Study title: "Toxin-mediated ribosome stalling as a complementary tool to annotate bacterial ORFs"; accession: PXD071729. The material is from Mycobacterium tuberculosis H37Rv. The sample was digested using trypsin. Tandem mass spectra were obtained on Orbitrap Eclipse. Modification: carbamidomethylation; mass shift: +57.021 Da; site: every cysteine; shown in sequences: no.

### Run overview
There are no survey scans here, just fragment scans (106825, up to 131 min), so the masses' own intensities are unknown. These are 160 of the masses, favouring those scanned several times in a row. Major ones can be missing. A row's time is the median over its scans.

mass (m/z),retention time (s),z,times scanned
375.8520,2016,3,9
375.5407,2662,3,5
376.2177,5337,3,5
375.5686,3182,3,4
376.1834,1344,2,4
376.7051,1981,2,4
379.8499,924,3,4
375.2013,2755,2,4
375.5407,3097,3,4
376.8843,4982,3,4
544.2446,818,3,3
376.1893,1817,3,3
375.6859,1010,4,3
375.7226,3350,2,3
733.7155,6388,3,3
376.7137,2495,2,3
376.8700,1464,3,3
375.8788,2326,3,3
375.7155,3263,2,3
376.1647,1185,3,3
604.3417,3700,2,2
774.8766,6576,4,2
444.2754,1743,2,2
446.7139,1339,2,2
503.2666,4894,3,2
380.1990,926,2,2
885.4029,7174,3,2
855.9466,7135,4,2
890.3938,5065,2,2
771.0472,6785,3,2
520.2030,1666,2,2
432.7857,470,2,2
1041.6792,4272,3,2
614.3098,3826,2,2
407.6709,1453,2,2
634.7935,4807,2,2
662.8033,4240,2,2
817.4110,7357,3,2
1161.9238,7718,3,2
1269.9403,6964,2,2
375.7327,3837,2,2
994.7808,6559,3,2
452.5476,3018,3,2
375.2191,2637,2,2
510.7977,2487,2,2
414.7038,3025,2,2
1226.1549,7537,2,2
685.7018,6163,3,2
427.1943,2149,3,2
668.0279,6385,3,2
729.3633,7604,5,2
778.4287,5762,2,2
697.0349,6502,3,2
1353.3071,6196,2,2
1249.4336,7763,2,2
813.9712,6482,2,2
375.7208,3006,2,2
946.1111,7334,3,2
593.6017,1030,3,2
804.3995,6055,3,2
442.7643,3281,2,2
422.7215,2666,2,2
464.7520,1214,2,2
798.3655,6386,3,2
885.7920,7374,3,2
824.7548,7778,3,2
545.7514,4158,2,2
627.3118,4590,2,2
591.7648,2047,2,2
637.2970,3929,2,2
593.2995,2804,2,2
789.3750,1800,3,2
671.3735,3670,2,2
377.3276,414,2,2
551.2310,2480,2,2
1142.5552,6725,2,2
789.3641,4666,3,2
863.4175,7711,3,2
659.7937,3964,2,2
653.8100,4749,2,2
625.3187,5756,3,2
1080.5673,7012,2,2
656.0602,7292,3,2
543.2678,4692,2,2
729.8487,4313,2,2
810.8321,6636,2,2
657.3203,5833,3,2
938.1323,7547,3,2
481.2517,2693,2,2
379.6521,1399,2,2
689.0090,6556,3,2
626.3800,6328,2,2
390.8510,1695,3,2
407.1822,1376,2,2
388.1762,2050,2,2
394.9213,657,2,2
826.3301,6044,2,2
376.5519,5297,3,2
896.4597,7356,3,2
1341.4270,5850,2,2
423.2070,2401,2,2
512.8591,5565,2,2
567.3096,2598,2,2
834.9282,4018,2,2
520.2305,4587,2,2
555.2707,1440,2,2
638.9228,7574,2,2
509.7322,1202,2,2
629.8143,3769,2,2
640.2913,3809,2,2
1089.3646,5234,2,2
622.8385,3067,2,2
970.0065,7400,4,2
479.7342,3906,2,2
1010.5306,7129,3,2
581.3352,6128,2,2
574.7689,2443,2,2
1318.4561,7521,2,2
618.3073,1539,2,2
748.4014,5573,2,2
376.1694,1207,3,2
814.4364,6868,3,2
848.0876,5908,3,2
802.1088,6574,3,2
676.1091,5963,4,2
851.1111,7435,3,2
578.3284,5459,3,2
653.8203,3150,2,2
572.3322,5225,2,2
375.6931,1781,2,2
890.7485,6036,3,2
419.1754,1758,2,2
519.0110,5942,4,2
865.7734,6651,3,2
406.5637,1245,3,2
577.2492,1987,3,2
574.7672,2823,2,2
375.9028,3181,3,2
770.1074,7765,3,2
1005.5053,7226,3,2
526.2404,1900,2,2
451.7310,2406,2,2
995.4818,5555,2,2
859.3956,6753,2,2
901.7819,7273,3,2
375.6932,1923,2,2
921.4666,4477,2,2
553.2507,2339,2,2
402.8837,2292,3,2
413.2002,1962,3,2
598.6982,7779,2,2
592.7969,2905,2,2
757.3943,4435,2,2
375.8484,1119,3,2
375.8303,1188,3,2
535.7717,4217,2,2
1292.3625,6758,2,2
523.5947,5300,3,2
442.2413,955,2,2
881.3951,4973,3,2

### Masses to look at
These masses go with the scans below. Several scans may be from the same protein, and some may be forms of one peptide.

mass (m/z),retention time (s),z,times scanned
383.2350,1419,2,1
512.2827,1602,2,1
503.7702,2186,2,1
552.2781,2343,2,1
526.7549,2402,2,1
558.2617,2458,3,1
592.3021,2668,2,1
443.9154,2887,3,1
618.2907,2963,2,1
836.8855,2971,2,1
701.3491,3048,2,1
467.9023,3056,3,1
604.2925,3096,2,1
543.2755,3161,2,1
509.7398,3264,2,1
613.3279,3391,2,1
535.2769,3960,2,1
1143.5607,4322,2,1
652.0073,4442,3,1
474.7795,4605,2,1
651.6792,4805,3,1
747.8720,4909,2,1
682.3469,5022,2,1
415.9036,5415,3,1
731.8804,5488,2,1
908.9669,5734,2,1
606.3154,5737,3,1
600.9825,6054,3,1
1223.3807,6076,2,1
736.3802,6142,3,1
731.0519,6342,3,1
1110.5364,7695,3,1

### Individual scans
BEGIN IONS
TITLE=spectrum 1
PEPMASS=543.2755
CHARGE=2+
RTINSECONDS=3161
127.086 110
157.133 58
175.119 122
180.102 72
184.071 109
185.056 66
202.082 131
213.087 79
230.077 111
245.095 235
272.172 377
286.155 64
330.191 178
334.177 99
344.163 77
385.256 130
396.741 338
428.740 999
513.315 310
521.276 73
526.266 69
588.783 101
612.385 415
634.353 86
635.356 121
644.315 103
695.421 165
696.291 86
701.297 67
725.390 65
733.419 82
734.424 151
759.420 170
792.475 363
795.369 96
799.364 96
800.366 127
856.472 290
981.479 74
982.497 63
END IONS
Best hit: NDPM[Oxidation]VQIPR
Confidence in the match: 99%
Source protein: Diacylglycerol acyltransferase/mycolyltransferase Ag85C (fbpC, P9WQN9)
Explained peaks: 175.119 (y1), 202.082 (a2), 213.087 (internal-DP), 230.077 (b2), 245.095 (internal-PM[Oxidation]), 272.172 (y2), 344.163 (internal-PM[Oxidation]V), 385.256 (y3), 396.741 (y7-CH4SO++), 428.740 (y7++), 513.315 (y4), 612.385 (y5), 695.421 (y6-CH4SO), 701.297 (b6), 759.420 (y6), 792.475 (y7-CH4SO), 856.472 (y7)

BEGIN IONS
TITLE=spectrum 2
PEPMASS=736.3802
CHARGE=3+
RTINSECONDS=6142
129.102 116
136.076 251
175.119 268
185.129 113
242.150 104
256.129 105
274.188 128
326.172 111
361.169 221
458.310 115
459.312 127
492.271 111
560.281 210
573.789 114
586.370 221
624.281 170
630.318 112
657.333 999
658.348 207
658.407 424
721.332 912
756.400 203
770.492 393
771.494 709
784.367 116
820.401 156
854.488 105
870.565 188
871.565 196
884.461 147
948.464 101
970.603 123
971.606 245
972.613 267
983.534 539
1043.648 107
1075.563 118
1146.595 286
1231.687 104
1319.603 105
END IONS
Best hit: FSRPGLPVEYLQVPSASM[Oxidation]GR
Confidence in the match: 90%
Source protein: Diacylglycerol acyltransferase/mycolyltransferase Ag85C (fbpC, P9WQN9)
Explained peaks: 136.076 (imm. Y), 175.119 (y1), 256.129 (internal-PSA), 326.172 (internal-PVE), 361.169 (y7++), 492.271 (b9++), 560.281 (y6-CH4SO), 624.281 (y6), 657.333 (y7-CH4SO), 658.348 (y18+++), 721.332 (y7), 756.400 (y8-CH4SO), 820.401 (y8), 854.488 (b8), 884.461 (y9-CH4SO), 948.464 (y9), 983.534 (b9), 1146.595 (b10)
Probably co-isolated: KTDDVAGDGTTTATVLAQALVR, charge 3, m/z 735.06; its peaks: 274.188 (y2), 458.310 (y4), 586.370 (y5), 770.492 (y7), 970.603 (y9)

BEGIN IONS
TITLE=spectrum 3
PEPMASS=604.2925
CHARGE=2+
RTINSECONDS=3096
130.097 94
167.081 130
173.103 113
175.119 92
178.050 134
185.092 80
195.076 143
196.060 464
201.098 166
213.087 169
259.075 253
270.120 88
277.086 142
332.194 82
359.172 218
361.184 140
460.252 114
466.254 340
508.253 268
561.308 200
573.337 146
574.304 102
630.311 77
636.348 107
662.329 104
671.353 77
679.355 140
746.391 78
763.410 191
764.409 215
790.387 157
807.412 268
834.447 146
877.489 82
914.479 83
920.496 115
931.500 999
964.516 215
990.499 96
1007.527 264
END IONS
Best hit: EM[Oxidation]PAW[Trp->Kynurenin]LQANK
Confidence in the match: 90%
Source protein: Diacylglycerol acyltransferase/mycolyltransferase Ag85C (fbpC, P9WQN9)
Explained peaks: 213.087 (b2-CH4SO), 259.075 (b2-H2O), 277.086 (b2), 332.194 (y3), 359.172 (internal-PAW[Trp->Kynurenin]), 460.252 (y4), 466.254 (y8++), 573.337 (y5), 671.353 (internal-PAW[Trp->Kynurenin]LQA), 746.391 (y6-NH3), 763.410 (y6), 834.447 (y7), 914.479 (y8-NH3), 931.500 (y8)

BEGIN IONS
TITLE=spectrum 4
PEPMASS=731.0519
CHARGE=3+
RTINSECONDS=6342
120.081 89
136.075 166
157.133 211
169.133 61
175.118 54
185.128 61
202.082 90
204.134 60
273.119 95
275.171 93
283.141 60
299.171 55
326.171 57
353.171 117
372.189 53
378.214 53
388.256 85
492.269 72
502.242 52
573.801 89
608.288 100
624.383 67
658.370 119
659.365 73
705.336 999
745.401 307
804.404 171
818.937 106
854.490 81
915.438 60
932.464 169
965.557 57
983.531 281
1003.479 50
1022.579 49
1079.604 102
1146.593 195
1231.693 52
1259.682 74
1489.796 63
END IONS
Compared with scan 2, this peptide measures about 15.98 Da lighter. Shared peaks include scan 2's b8, b9, b9++, b10 and y1. Moved by the same mass, divided by the ion's charge: scan 2's y6 to 608.288, y7 to 705.336, y7++ to 353.171, y8 to 804.404, y9 to 932.464.
Best hit: FSRPGLPVEYLQVPSASMGR
Confidence in the match: 99%
Source protein: Diacylglycerol acyltransferase/mycolyltransferase Ag85C (fbpC, P9WQN9)
Explained peaks: 120.081 (imm. F), 136.075 (imm. Y), 175.118 (y1), 326.171 (internal-PVE), 353.171 (y7++), 378.214 (b7++), 492.269 (b9++), 573.801 (b10++), 608.288 (y6), 658.370 (b6), 705.336 (y7), 804.404 (y8), 854.490 (b8), 915.438 (y9-NH3), 932.464 (y9), 983.531 (b9), 1146.593 (b10), 1259.682 (b11)
Probably co-isolated: AINSAVFPGQQGGPLMHVIAGK, charge 3, m/z 731.39; its peaks: 185.128 (b2), 204.134 (y2), 275.171 (y3), 299.171 (b3), 388.256 (y4), 624.383 (y6), 965.557 (y9), 1022.579 (y10), 1079.604 (y11), 1489.796 (y15)

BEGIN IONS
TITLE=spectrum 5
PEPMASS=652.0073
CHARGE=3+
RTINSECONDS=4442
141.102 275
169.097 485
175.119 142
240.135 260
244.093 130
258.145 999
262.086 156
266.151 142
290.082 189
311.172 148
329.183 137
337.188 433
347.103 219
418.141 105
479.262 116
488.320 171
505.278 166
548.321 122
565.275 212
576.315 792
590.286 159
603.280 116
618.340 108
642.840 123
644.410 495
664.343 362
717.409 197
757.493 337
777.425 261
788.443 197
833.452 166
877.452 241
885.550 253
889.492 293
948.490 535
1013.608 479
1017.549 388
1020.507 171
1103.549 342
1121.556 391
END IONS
Best hit: ADIQHVLN[Deamidated]GATPPAAPAAPAA
Confidence in the match: 45%
Source protein: Diacylglycerol acyltransferase/mycolyltransferase Ag85C (fbpC, P9WQN9), if the peptide is right
Explained peaks: 240.135 (y3-H2O), 244.093 (internal-N[Deamidated]GA), 258.145 (y3), 266.151 (internal-PPA), 311.172 (y4-H2O), 329.183 (y4), 337.188 (internal-PPAA), 479.262 (internal-PAAPAA), 505.278 (internal-PPAAPA), 565.275 (b5), 664.343 (b6), 777.425 (b7), 833.452 (y10), 1020.507 (b10), 1103.549 (b11-H2O), 1121.556 (b11)

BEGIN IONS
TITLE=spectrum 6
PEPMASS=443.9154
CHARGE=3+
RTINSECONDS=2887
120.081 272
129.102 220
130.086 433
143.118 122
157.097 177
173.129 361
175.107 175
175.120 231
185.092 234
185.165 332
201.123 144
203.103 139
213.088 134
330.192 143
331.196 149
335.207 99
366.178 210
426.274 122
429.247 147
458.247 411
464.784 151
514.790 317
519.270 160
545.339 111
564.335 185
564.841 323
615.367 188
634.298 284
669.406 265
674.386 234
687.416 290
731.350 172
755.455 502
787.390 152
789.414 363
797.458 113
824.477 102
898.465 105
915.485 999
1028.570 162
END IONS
Best hit: TTVICGLRPGQK
Confidence in the match: 90%
Source protein: Uncharacterized glycosyl hydrolase Rv3401 (Rv3401, P9WN13)
Explained peaks: 129.102 (y1-H2O), 130.086 (y1-NH3), 175.107 (a2), 185.092 (b2-H2O), 203.103 (b2), 429.247 (y4), 458.247 (y8++), 514.790 (y9++), 755.455 (y7), 898.465 (y8-NH3), 915.485 (y8), 1028.570 (y9)

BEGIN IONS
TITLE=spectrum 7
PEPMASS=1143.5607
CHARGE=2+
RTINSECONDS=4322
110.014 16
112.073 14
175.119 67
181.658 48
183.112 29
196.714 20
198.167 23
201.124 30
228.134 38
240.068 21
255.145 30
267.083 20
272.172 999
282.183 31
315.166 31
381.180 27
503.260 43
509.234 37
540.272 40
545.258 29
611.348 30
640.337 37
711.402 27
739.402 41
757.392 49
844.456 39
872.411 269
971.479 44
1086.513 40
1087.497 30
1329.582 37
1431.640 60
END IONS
Best hit: VTVQSELVTNEDVPETSADPR
Confidence in the match: 90%
Source protein: Uncharacterized glycosyl hydrolase Rv3401 (Rv3401, P9WN13)
Explained peaks: 175.119 (y1), 183.112 (b2-H2O), 201.124 (b2), 228.134 (internal-VQ), 255.145 (y2-NH3), 272.172 (y2), 282.183 (b3-H2O), 315.166 (internal-VQS), 739.402 (b7-H2O), 872.411 (y8), 971.479 (y9), 1086.513 (y10), 1329.582 (y12)

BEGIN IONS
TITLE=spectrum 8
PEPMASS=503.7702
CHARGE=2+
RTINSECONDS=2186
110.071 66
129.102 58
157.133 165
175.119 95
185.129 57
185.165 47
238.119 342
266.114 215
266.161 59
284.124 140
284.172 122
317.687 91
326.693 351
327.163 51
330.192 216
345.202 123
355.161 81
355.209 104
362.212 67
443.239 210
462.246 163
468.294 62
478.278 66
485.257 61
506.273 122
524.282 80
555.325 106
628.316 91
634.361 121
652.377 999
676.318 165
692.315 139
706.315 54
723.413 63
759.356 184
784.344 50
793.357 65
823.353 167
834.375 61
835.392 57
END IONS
Best hit: [Gln->pyro-Glu]-QTAAPSIAHK
Confidence in the match: 99%
Source protein: 3-methyl-2-oxobutanoate dehydrogenase subunit alpha (bkdA, P9WIS3)
Explained peaks: 110.071 (imm. H), 129.102 (y1-H2O), 157.133 (internal-IA-CO), 185.129 (internal-IA), 266.114 (b3-H2O), 266.161 (y2-H2O), 284.124 (b3), 284.172 (y2), 317.687 (y6-H2O++), 326.693 (y6++), 355.161 (b4), 355.209 (y3), 362.212 (y7++), 468.294 (y4), 506.273 (internal-PSIAH), 555.325 (y5), 634.361 (y6-H2O), 652.377 (y6), 723.413 (y7)

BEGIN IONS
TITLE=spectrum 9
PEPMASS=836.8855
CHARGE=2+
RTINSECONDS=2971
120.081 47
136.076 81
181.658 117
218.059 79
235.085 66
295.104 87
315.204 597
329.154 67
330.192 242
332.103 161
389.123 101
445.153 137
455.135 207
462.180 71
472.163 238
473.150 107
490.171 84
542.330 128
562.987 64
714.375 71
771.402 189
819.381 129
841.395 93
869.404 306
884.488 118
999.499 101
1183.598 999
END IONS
Best hit: CGNGTPSDLGGDNIPAK
Confidence in the match: 99%
Source protein: Diacylglycerol acyltransferase/mycolyltransferase Ag85C (fbpC, P9WQN9)
Explained peaks: 218.059 (b2), 315.204 (y3), 332.103 (b3), 389.123 (b4), 462.180 (a5), 472.163 (b5-H2O), 473.150 (b5-NH3), 490.171 (b5), 542.330 (y5), 714.375 (y7), 771.402 (y8), 884.488 (y9), 999.499 (y10), 1183.598 (y12)

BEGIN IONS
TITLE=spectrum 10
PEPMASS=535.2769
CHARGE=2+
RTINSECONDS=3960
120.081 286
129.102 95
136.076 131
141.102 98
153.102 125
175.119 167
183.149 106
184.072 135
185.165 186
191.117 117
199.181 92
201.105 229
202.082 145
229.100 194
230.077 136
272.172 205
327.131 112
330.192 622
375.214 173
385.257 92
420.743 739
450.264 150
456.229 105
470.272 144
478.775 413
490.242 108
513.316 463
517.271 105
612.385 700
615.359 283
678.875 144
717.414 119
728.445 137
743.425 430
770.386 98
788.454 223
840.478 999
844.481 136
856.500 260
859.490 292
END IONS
Against scan 1, this peptide measures about 16.00 Da lighter. Shared peaks include scan 1's b2, y1, y2, y3, y4 and y5. Moved by the same mass, divided by the ion's charge: that scan's y6 to 743.425, y7 to 840.478, y7++ to 420.743.
Best hit: NDPMVQIPR
Confidence in the match: 99%
Source protein: Diacylglycerol acyltransferase/mycolyltransferase Ag85C (fbpC, P9WQN9)
Explained peaks: 175.119 (y1), 201.105 (internal-PM-CO), 202.082 (a2), 229.100 (internal-PM), 230.077 (b2), 272.172 (y2), 327.131 (b3), 385.257 (y3), 420.743 (y7++), 456.229 (internal-PMVQ), 513.316 (y4), 612.385 (y5), 743.425 (y6), 840.478 (y7)

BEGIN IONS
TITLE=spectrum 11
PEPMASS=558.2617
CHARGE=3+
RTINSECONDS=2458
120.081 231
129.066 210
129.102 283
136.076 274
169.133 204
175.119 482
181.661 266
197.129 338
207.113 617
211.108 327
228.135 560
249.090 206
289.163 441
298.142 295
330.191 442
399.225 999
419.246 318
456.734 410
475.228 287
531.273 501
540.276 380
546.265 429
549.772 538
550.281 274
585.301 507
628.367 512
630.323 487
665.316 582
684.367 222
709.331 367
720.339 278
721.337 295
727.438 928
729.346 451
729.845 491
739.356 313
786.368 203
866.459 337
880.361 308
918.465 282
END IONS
Best hit: TNQTFRDTYAADGGR
Confidence in the match: 99%
Source protein: Diacylglycerol acyltransferase/mycolyltransferase Ag85C (fbpC, P9WQN9)
Explained peaks: 120.081 (imm. F), 136.076 (imm. Y), 175.119 (y1), 289.163 (y3), 475.228 (y5), 546.265 (y6), 665.316 (y12++), 709.331 (y7), 720.339 (y13-H2O++), 729.346 (y13++), 729.845 (y13++ M+1), 786.368 (y14++)

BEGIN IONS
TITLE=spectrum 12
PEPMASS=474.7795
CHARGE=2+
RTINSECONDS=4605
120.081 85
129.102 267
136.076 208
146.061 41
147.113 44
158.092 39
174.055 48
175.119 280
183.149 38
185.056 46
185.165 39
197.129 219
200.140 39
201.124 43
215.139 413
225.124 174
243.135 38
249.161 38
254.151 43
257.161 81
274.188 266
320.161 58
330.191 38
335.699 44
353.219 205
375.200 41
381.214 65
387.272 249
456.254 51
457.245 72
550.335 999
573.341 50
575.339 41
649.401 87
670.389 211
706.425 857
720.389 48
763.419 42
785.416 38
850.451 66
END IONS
Best hit: ELGVYLVR
Confidence in the match: 99%
Source protein: 3-methyl-2-oxobutanoate dehydrogenase subunit alpha (bkdA, P9WIS3)
Explained peaks: 136.076 (imm. Y), 158.092 (y1-NH3), 175.119 (y1), 215.139 (a2), 225.124 (b2-H2O), 243.135 (b2), 257.161 (y2-NH3), 274.188 (y2), 320.161 (internal-GVY), 381.214 (b4-H2O), 387.272 (y3), 550.335 (y4), 649.401 (y5), 706.425 (y6)

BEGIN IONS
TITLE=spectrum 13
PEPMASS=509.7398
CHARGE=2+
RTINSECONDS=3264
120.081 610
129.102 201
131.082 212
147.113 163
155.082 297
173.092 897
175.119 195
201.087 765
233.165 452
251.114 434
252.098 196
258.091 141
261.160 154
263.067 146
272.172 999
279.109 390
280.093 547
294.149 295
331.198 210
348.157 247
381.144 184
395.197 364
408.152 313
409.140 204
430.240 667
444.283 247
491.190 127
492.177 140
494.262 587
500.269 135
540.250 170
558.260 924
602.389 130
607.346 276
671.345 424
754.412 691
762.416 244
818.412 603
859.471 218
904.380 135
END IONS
Best hit: LGMDDVDPR selected as M+1
Confidence in the match: 65%
Source protein: Peptidoglycan recognition protein family domain-containing protein (csp, Q79F96), if the peptide is right
Explained peaks: 175.119 (y1), 272.172 (y2), 904.380 (y8)

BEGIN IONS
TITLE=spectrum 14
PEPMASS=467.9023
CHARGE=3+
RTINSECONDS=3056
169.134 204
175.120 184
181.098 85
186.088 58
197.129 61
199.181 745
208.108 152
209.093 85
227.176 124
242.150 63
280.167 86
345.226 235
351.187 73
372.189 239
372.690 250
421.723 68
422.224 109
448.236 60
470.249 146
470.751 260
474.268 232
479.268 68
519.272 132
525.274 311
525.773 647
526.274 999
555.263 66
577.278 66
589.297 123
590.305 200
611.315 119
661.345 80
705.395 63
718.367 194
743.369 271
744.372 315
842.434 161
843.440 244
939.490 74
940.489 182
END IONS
Best hit: GQEAAQVGAAACLR
Confidence in the match: 90%
Source protein: 3-methyl-2-oxobutanoate dehydrogenase subunit alpha (bkdA, P9WIS3)
Explained peaks: 175.120 (y1), 186.088 (b2), 448.236 (y3), 519.272 (y4), 590.305 (y5), 661.345 (y6), 718.367 (y7)

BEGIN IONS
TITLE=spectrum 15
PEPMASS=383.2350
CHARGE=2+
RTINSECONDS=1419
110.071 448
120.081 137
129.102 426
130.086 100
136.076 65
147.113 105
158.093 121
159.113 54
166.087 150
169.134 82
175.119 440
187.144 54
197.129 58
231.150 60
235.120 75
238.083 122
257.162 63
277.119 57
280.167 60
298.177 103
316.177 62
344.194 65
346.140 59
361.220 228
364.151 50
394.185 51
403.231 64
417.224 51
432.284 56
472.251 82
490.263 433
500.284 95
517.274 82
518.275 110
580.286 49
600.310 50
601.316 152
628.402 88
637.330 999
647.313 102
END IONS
Best hit: HPVTLAK
Confidence in the match: 98%
Source protein: Putative cytochrome P450 135B1 (cyp135B1, P9WPM9)
Explained peaks: 110.071 (imm. H), 129.102 (y1-H2O), 130.086 (y1-NH3), 147.113 (y1), 235.120 (b2), 316.177 (b3-H2O), 417.224 (b4-H2O), 432.284 (y4), 628.402 (y6)

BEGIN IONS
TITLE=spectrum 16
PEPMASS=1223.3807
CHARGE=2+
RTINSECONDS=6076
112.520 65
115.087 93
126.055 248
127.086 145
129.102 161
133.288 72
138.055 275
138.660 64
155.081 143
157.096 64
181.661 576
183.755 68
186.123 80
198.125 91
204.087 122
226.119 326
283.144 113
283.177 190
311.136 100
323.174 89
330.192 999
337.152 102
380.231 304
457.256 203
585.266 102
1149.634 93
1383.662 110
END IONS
Best hit: no confident match

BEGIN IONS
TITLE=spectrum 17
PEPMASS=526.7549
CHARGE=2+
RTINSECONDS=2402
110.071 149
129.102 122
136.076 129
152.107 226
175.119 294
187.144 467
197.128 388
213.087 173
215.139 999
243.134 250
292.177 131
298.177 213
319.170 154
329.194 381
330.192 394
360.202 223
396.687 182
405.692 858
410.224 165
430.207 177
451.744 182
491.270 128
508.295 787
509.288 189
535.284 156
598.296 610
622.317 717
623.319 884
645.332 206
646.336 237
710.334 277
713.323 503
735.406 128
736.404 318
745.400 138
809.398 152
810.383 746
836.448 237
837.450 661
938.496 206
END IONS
Best hit: ELPDGPDGPR
Confidence in the match: 99%
Source protein: Uncharacterized protein Rv0441c (Rv0441c, P9WKW3)
Explained peaks: 175.119 (y1), 215.139 (a2), 243.134 (b2), 329.194 (y3), 396.687 (y8-H2O++), 405.692 (y8++), 598.296 (y6), 713.323 (y7), 810.383 (y8)

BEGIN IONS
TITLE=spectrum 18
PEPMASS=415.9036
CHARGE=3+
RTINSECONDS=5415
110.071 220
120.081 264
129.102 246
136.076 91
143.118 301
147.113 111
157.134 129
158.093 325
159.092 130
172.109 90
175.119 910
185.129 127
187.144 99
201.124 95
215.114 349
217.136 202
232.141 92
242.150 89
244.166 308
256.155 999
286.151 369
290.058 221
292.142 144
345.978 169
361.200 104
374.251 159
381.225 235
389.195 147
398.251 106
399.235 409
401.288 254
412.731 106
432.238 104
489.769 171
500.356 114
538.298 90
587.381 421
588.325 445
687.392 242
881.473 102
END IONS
Best hit: GIPPGHVGVAWR
Confidence in the match: 90%
Source protein: 3-methyl-2-oxobutanoate dehydrogenase subunit alpha (bkdA, P9WIS3)
Explained peaks: 110.071 (imm. H), 143.118 (a2), 158.093 (y1-NH3), 159.092 (imm. W), 175.119 (y1), 286.151 (y5-NH3++), 292.142 (internal-PGH), 361.200 (y2), 389.195 (internal-PPGH), 412.731 (y7++), 432.238 (y3), 489.769 (y9++), 538.298 (y10++), 588.325 (y5), 687.392 (y6), 881.473 (y8)

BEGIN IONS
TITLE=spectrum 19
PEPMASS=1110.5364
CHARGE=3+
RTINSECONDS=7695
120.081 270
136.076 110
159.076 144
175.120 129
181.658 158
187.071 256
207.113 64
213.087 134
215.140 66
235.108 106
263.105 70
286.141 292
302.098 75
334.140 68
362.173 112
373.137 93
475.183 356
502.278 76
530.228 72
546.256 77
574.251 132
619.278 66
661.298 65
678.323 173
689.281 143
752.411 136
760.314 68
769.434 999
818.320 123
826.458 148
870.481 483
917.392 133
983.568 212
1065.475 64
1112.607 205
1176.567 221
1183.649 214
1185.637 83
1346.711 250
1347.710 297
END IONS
Best hit: DAVFDAPDFDVDEVFTTVYAEITPGLQAQR
Confidence in the match: 90%
Source protein: 3-methyl-2-oxobutanoate dehydrogenase subunit alpha (bkdA, P9WIS3)
Explained peaks: 120.081 (imm. F), 136.076 (imm. Y), 159.076 (a2), 175.120 (y1), 187.071 (b2), 207.113 (internal-YA-CO), 213.087 (internal-PD), 215.140 (internal-IT), 235.108 (internal-YA), 263.105 (internal-FD), 286.141 (b3), 334.140 (internal-FDA), 362.173 (internal-VFD), 475.183 (internal-PDFD), 502.278 (y4), 530.228 (b5-H2O), 574.251 (internal-PDFDV), 619.278 (b6), 689.281 (internal-PDFDVD), 752.411 (y7-NH3), 769.434 (y7), 870.481 (y8), 983.568 (y9), 1112.607 (y10), 1183.649 (y11), 1346.711 (y12), 1347.710 (y12 M+1)

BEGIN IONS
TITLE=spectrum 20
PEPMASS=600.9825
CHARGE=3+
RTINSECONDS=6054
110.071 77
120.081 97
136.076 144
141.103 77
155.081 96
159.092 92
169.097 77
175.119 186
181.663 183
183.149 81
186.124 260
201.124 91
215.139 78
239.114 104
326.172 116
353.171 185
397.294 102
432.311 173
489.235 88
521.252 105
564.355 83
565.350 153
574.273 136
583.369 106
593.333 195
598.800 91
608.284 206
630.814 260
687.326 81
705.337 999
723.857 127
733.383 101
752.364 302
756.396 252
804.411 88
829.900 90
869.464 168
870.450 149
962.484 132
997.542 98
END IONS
Against scan 4, the neutral mass is about 390.21 Da lighter. Recurring here: scan 4's y1, y6, y7, y7++ and y8. Shifted by that mass: scan 4's b9 to 593.333 (b6 here), b10 to 756.396 (b7 here), b11 to 869.464 (b8 here).
Best hit: PGLPVEYLQVPSASMGR
Confidence in the match: 99%
Source protein: Diacylglycerol acyltransferase/mycolyltransferase Ag85C (fbpC, P9WQN9)
Explained peaks: 136.076 (imm. Y), 155.081 (b2), 175.119 (y1), 326.172 (internal-PVE), 353.171 (y7++), 489.235 (internal-PVEY), 521.252 (y5), 593.333 (b6), 608.284 (y6), 687.326 (y7-H2O), 705.337 (y7), 756.396 (b7), 804.411 (y8), 869.464 (b8), 997.542 (b9)

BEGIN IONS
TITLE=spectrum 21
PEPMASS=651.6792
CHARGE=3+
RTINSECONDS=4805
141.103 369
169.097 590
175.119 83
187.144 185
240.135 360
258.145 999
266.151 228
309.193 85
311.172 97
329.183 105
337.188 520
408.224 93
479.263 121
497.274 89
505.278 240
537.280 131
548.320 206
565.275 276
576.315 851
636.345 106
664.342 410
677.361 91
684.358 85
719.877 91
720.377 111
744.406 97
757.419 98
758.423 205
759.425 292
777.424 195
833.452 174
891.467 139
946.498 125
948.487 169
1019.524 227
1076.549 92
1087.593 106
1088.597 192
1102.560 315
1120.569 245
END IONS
Best hit: ADIQHVLNGATPPAAPAAPAA
Confidence in the match: 99%
Source protein: Diacylglycerol acyltransferase/mycolyltransferase Ag85C (fbpC, P9WQN9)
Explained peaks: 141.103 (internal-PA-CO), 169.097 (internal-PA), 240.135 (y3-H2O), 258.145 (y3), 266.151 (internal-PPA), 311.172 (y4-H2O), 329.183 (y4), 337.188 (internal-PPAA), 408.224 (internal-PAAPA), 479.263 (internal-PAAPAA), 497.274 (y6), 505.278 (internal-PPAAPA), 537.280 (a5), 565.275 (b5), 636.345 (a6), 664.342 (b6), 684.358 (b14-H2O++), 719.877 (b15-H2O++), 720.377 (b15-NH3++), 759.425 (b7-H2O), 777.424 (b7), 833.452 (y10), 891.467 (b8), 948.487 (b9), 1019.524 (b10), 1102.560 (b11-H2O), 1120.569 (b11)

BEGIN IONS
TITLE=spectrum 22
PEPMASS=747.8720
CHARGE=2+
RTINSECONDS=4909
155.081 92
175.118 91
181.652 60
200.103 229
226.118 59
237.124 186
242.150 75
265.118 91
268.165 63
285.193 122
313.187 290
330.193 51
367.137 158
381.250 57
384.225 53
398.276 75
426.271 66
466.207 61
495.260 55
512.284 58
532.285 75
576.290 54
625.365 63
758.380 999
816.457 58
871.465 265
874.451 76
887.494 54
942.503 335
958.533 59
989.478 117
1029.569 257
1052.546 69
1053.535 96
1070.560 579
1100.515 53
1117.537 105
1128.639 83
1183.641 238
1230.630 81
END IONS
Best hit: TYLQDQGLWSQR
Confidence in the match: 90%
Source protein: 3-methyl-2-oxobutanoate dehydrogenase subunit alpha (bkdA, P9WIS3)
Explained peaks: 175.118 (y1), 237.124 (a2), 265.118 (b2), 576.290 (y4), 874.451 (y7), 989.478 (y8), 1100.515 (y9-NH3), 1117.537 (y9), 1230.630 (y10)
Probably co-isolated: GAALIQAIPEATQGR, charge 2, m/z 748.42; its peaks: 200.103 (b3), 313.187 (b4), 426.271 (b5), 532.285 (y5), 625.365 (b7), 758.380 (y7), 871.465 (y8), 942.503 (y9), 1070.560 (y10), 1183.641 (y11)

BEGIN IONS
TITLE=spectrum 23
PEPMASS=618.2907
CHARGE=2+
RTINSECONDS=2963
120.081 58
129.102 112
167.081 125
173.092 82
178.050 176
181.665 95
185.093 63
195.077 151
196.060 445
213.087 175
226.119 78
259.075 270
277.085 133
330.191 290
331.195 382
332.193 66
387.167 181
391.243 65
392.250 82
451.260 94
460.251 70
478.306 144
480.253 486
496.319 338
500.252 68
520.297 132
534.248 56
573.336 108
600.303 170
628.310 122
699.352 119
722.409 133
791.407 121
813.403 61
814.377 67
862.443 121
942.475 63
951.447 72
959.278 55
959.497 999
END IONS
Against scan 3, the neutral mass is about 28.00 Da heavier. Shared peaks include scan 3's b2, y3, y4 and y5. Shifted by that mass, divided by the ion's charge: that scan's y6 to 791.407, y7 to 862.443, y8 to 959.497, y8++ to 480.253.
Best hit: EM[Oxidation]PAW[Dioxidation]LQANK
Confidence in the match: 90%
Source protein: Diacylglycerol acyltransferase/mycolyltransferase Ag85C (fbpC, P9WQN9)
Explained peaks: 129.102 (y1-H2O), 213.087 (b2-CH4SO), 259.075 (b2-H2O), 277.085 (b2), 332.193 (y3), 387.167 (internal-PAW[Dioxidation]), 460.251 (y4), 480.253 (y8++), 500.252 (internal-PAW[Dioxidation]L), 573.336 (y5), 628.310 (internal-PAW[Dioxidation]LQ), 791.407 (y6), 862.443 (y7), 942.475 (y8-NH3), 959.497 (y8)

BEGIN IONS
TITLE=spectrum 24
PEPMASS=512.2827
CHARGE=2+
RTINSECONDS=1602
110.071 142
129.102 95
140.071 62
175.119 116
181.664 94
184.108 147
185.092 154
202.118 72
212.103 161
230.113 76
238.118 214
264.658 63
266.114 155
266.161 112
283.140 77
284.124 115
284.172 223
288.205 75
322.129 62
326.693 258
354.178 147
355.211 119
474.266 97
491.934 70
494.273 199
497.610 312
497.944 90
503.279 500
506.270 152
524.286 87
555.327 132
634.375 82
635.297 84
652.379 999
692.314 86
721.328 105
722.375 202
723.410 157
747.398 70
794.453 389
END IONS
Compared with scan 8, the neutral mass is about 17.02 Da heavier. Recurring here: scan 8's y2, y3, y5, y6, y6++ and y7.
Best hit: QTAAPSIAHK
Confidence in the match: 99%
Source protein: 3-methyl-2-oxobutanoate dehydrogenase subunit alpha (bkdA, P9WIS3)
Explained peaks: 110.071 (imm. H), 129.102 (y1-H2O), 185.092 (internal-PS), 202.118 (a2), 212.103 (b2-H2O), 230.113 (b2), 266.161 (y2-H2O), 283.140 (b3-H2O), 284.124 (b3-NH3), 284.172 (y2), 326.693 (y6++), 354.178 (b4-H2O), 355.211 (y3), 503.279 (p-H2O++), 506.270 (internal-PSIAH), 555.327 (y5), 634.375 (y6-H2O), 652.379 (y6), 723.410 (y7), 794.453 (y8)

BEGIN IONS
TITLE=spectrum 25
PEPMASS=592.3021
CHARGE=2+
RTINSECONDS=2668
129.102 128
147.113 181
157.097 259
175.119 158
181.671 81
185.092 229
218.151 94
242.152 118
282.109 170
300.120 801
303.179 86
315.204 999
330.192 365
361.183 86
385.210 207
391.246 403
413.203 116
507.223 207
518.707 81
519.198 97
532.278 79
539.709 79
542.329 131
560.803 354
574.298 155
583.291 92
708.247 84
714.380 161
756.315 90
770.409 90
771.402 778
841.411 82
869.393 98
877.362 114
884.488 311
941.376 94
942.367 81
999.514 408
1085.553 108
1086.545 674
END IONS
Compared with scan 9, this peptide measures about 489.17 Da lighter. Shared peaks include that scan's y3, y5, y7, y8, y9 and y10.
Best hit: PSDLGGDNIPAK
Confidence in the match: 99%
Source protein: Diacylglycerol acyltransferase/mycolyltransferase Ag85C (fbpC, P9WQN9)
Explained peaks: 129.102 (y1-H2O), 147.113 (y1), 157.097 (a2), 185.092 (b2), 218.151 (y2), 282.109 (b3-H2O), 300.120 (b3), 315.204 (y3), 385.210 (a4), 413.203 (b4), 542.329 (y5), 583.291 (p-H2O++), 714.380 (y7), 756.315 (b8), 771.402 (y8), 841.411 (a9), 869.393 (b9), 884.488 (y9), 999.514 (y10), 1086.545 (y11)

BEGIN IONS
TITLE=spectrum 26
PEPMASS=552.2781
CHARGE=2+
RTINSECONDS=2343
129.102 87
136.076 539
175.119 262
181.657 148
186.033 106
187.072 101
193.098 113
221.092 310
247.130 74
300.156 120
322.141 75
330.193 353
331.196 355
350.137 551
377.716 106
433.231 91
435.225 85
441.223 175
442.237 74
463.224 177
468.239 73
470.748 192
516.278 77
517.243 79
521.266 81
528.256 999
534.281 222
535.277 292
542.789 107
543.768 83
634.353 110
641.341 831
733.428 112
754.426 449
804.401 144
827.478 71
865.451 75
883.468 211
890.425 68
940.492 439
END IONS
Best hit: YGELISHER
Confidence in the match: 99%
Source protein: Uncharacterized glycosyl hydrolase Rv3401 (Rv3401, P9WN13)
Explained peaks: 136.076 (imm. Y), 175.119 (y1), 187.072 (internal-GE), 193.098 (a2), 221.092 (b2), 300.156 (internal-GEL), 322.141 (a3), 350.137 (b3), 377.716 (y6++), 433.231 (y7-H2O++), 435.225 (a4), 441.223 (y3), 442.237 (y7++), 463.224 (b4), 470.748 (y8++), 528.256 (y4), 543.768 (p-NH3++), 641.341 (y5), 754.426 (y6), 865.451 (y7-H2O), 883.468 (y7), 940.492 (y8)

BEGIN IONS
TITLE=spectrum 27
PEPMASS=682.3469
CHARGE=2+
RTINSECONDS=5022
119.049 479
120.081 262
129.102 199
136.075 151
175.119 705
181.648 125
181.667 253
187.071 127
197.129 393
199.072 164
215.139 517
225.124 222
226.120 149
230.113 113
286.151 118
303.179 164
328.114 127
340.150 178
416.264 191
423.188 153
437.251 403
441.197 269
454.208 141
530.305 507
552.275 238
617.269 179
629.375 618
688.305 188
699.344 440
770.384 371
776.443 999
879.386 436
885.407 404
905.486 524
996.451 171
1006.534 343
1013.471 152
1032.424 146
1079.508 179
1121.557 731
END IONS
Best hit: ELDTEFVNLQR
Confidence in the match: 99%
Source protein: 3-methyl-2-oxobutanoate dehydrogenase subunit alpha (bkdA, P9WIS3)
Explained peaks: 120.081 (imm. F), 175.119 (y1), 215.139 (a2), 225.124 (b2-H2O), 286.151 (y2-NH3), 303.179 (y2), 340.150 (b3-H2O), 416.264 (y3), 441.197 (b4-H2O), 530.305 (y4), 552.275 (y9-H2O++), 629.375 (y5), 776.443 (y6), 905.486 (y7), 1006.534 (y8), 1121.557 (y9)
Probably co-isolated: SGTAHYAASGEQDAFDYVR, charge 3, m/z 682.30; its peaks: 437.251 (y3), 454.208 (b5), 617.269 (b6), 688.305 (b7), 699.344 (y5), 770.384 (y6), 885.407 (y7), 1013.471 (y8)

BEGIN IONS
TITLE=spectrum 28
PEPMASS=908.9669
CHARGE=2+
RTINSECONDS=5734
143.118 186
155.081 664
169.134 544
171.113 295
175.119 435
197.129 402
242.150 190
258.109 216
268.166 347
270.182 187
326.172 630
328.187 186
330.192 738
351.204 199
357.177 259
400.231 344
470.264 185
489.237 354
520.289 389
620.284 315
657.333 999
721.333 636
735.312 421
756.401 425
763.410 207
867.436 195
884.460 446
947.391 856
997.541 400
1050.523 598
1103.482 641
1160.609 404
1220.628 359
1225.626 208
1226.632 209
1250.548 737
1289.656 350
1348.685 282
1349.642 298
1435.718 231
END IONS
Against scan 20, this peptide measures about 15.99 Da heavier. The peaks in common include that scan's b2, b7, b9 and y1. Shifted by that mass: that scan's y7 to 721.333.
Best hit: PGLPVEYLQVPSASM[Oxidation]GR
Confidence in the match: 75%
Source protein: Diacylglycerol acyltransferase/mycolyltransferase Ag85C (fbpC, P9WQN9), if the peptide is right
Explained peaks: 155.081 (b2), 175.119 (y1), 268.166 (b3), 657.333 (y7-CH4SO), 721.333 (y7), 756.401 (b7), 884.460 (y9-CH4SO), 997.541 (b9), 1160.609 (y11-CH4SO), 1289.656 (y12-CH4SO)

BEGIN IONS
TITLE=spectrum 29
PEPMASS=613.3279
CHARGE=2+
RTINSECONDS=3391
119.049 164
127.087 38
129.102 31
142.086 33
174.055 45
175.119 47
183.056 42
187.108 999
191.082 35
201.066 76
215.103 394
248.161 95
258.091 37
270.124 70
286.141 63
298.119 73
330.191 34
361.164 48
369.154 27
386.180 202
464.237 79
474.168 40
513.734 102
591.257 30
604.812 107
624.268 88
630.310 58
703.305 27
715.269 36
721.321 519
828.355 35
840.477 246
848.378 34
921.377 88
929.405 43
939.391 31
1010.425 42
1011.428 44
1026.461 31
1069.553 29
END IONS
Against scan 10, this peptide measures about 156.10 Da heavier. Recurring here: that scan's y1 and y7. Shifted by that mass: that scan's b2 to 386.180 (b3 here).
Best hit: RNDPMVQIPR
Confidence in the match: 90%
Source protein: Diacylglycerol acyltransferase/mycolyltransferase Ag85C (fbpC, P9WQN9)
Explained peaks: 175.119 (y1), 369.154 (b3-NH3), 386.180 (b3), 604.812 (p-NH3++), 840.477 (y7), 1069.553 (y9)
Probably co-isolated: LSPTIDM[Oxidation]YDR, charge 2, m/z 613.79; its peaks: 715.269 (y5), 828.355 (y6), 929.405 (y7), 1026.461 (y8)

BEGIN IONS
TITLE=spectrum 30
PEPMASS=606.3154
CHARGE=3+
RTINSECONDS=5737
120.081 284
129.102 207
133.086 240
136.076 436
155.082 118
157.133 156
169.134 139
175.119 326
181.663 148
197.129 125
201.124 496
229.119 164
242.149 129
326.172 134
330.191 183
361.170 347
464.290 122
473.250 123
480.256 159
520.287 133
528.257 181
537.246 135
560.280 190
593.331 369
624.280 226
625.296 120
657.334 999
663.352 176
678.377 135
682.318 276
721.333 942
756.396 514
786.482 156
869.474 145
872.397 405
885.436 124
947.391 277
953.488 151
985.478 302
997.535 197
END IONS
Relative to scan 20, the neutral mass is about 16.00 Da heavier. Shared peaks include that scan's b2, b6, b7, b8, b9 and y1. Moved by the same mass, divided by the ion's charge: scan 20's y5 to 537.246, y6 to 624.280, y7 to 721.333, y7++ to 361.170.
Best hit: PGLPVEYLQVPSASM[Oxidation]GR
Confidence in the match: 99%
Source protein: Diacylglycerol acyltransferase/mycolyltransferase Ag85C (fbpC, P9WQN9)
Explained peaks: 136.076 (imm. Y), 155.082 (b2), 175.119 (y1), 326.172 (internal-PVE), 361.170 (y7++), 464.290 (b5), 473.250 (y5-CH4SO), 537.246 (y5), 560.280 (y6-CH4SO), 593.331 (b6), 624.280 (y6), 657.334 (y7-CH4SO), 721.333 (y7), 756.396 (b7), 869.474 (b8), 997.535 (b9)

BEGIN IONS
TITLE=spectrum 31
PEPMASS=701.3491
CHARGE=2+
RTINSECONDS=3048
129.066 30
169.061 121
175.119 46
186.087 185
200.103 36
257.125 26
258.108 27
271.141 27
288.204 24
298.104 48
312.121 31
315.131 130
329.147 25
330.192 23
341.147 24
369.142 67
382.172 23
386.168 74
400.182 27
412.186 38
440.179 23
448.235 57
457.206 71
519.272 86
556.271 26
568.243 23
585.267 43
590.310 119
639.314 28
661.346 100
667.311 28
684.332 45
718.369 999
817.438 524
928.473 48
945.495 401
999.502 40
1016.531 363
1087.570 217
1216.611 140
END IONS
The same neutral mass as scan 14, at another charge and at about the same time. Shared peaks include that scan's b2, y1, y3, y4, y5, y6 and y7.
Best hit: GQEAAQVGAAACLR
Confidence in the match: 99%
Source protein: 3-methyl-2-oxobutanoate dehydrogenase subunit alpha (bkdA, P9WIS3)
Explained peaks: 129.066 (internal-GA), 169.061 (b2-NH3), 175.119 (y1), 186.087 (b2), 200.103 (internal-AQ), 258.108 (internal-QE), 271.141 (internal-AAQ), 288.204 (y2), 298.104 (b3-NH3), 315.131 (b3), 329.147 (internal-QEA), 369.142 (b4-NH3), 386.168 (b4), 400.182 (internal-QEAA), 440.179 (b5-NH3), 448.235 (y3), 457.206 (b5), 519.272 (y4), 568.243 (b6-NH3), 585.267 (b6), 590.310 (y5), 661.346 (y6), 667.311 (b7-NH3), 684.332 (b7), 718.369 (y7), 817.438 (y8), 928.473 (y9-NH3), 945.495 (y9), 999.502 (y10-NH3), 1016.531 (y10), 1087.570 (y11), 1216.611 (y12)

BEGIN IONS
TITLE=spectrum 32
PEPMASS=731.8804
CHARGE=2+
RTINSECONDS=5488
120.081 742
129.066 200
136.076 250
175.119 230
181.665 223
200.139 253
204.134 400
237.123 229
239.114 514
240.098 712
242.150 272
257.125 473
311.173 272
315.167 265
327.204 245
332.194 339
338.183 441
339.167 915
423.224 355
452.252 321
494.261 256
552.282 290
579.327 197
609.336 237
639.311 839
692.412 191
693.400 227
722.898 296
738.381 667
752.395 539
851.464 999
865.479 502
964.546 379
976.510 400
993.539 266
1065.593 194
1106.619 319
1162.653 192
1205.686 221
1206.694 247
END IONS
Best hit: AGDGPTLIEAVTYR
Confidence in the match: 99%
Source protein: 3-methyl-2-oxobutanoate dehydrogenase subunit alpha (bkdA, P9WIS3)
Explained peaks: 129.066 (b2), 136.076 (imm. Y), 175.119 (y1), 338.183 (y2), 609.336 (y5), 738.381 (y6), 851.464 (y7), 964.546 (y8), 1065.593 (y9), 1162.653 (y10)
Probably co-isolated: QQVIQLLSGYQGK, charge 2, m/z 731.41; its peaks: 204.134 (y2), 257.125 (b2), 332.194 (y3), 552.282 (y5), 639.311 (y6), 752.395 (y7), 865.479 (y8), 993.539 (y9), 1106.619 (y10), 1205.686 (y11)

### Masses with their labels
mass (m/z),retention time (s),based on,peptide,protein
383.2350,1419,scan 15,HPVTLAK,cyp135B1
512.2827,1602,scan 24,QTAAPSIAHK,bkdA
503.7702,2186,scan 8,[Gln->pyro-Glu]-QTAAPSIAHK,bkdA
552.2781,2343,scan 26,YGELISHER,Rv3401
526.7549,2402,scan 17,ELPDGPDGPR,Rv0441c
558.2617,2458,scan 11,TNQTFRDTYAADGGR,fbpC
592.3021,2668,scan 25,PSDLGGDNIPAK,fbpC
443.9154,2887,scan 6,TTVICGLRPGQK,Rv3401
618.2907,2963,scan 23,EM[Oxidation]PAW[Dioxidation]LQANK,fbpC
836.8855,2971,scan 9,CGNGTPSDLGGDNIPAK,fbpC
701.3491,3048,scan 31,GQEAAQVGAAACLR,bkdA
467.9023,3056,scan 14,GQEAAQVGAAACLR,bkdA
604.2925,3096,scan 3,EM[Oxidation]PAW[Trp->Kynurenin]LQANK,fbpC
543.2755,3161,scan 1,NDPM[Oxidation]VQIPR,fbpC
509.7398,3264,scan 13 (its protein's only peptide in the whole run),LGMDDVDPR selected as M+1 (uncertain),"csp, if the peptide is right (rests on one peptide)"
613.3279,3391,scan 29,RNDPMVQIPR,fbpC
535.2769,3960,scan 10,NDPMVQIPR,fbpC
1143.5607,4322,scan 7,VTVQSELVTNEDVPETSADPR,Rv3401
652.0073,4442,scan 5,ADIQHVLN[Deamidated]GATPPAAPAAPAA (only a guess),"fbpC, if the peptide is right"
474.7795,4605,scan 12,ELGVYLVR,bkdA
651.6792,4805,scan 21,ADIQHVLNGATPPAAPAAPAA,fbpC
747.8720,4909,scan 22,TYLQDQGLWSQR,bkdA
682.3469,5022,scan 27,ELDTEFVNLQR,bkdA
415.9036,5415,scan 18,GIPPGHVGVAWR,bkdA
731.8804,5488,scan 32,AGDGPTLIEAVTYR,bkdA
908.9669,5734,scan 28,PGLPVEYLQVPSASM[Oxidation]GR (uncertain),"fbpC, if the peptide is right"
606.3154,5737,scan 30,PGLPVEYLQVPSASM[Oxidation]GR,fbpC
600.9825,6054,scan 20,PGLPVEYLQVPSASMGR,fbpC
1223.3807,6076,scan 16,unknown,-
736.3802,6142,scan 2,FSRPGLPVEYLQVPSASM[Oxidation]GR,fbpC
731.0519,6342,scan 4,FSRPGLPVEYLQVPSASMGR,fbpC
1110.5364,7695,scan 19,DAVFDAPDFDVDEVFTTVYAEITPGLQAQR,bkdA

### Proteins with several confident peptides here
- Scans 1, 2, 3, 4, 9, 10, 11, 20, 21, 23, 25, 29 and 30: 9 peptides of Diacylglycerol acyltransferase/mycolyltransferase Ag85C (fbpC, P9WQN9). These scans cover residues 47-66, 148-157, 234-243, 255-271, 280-294 and 320-340 of its 340 residues. Scans 5 and 28 may belong here too.
- Scans 6, 7 and 26: 3 peptides of Uncharacterized glycosyl hydrolase Rv3401 (Rv3401, P9WN13). These scans cover residues 104-112, 166-186 and 247-258 of its 786 residues.
- Scans 8, 12, 14, 18, 19, 22, 24, 27, 31 and 32: 8 peptides of 3-methyl-2-oxobutanoate dehydrogenase subunit alpha (bkdA, P9WIS3). These scans cover residues 56-66, 78-91, 102-121, 211-220, 252-265, 298-309 and 327-356 of its 367 residues.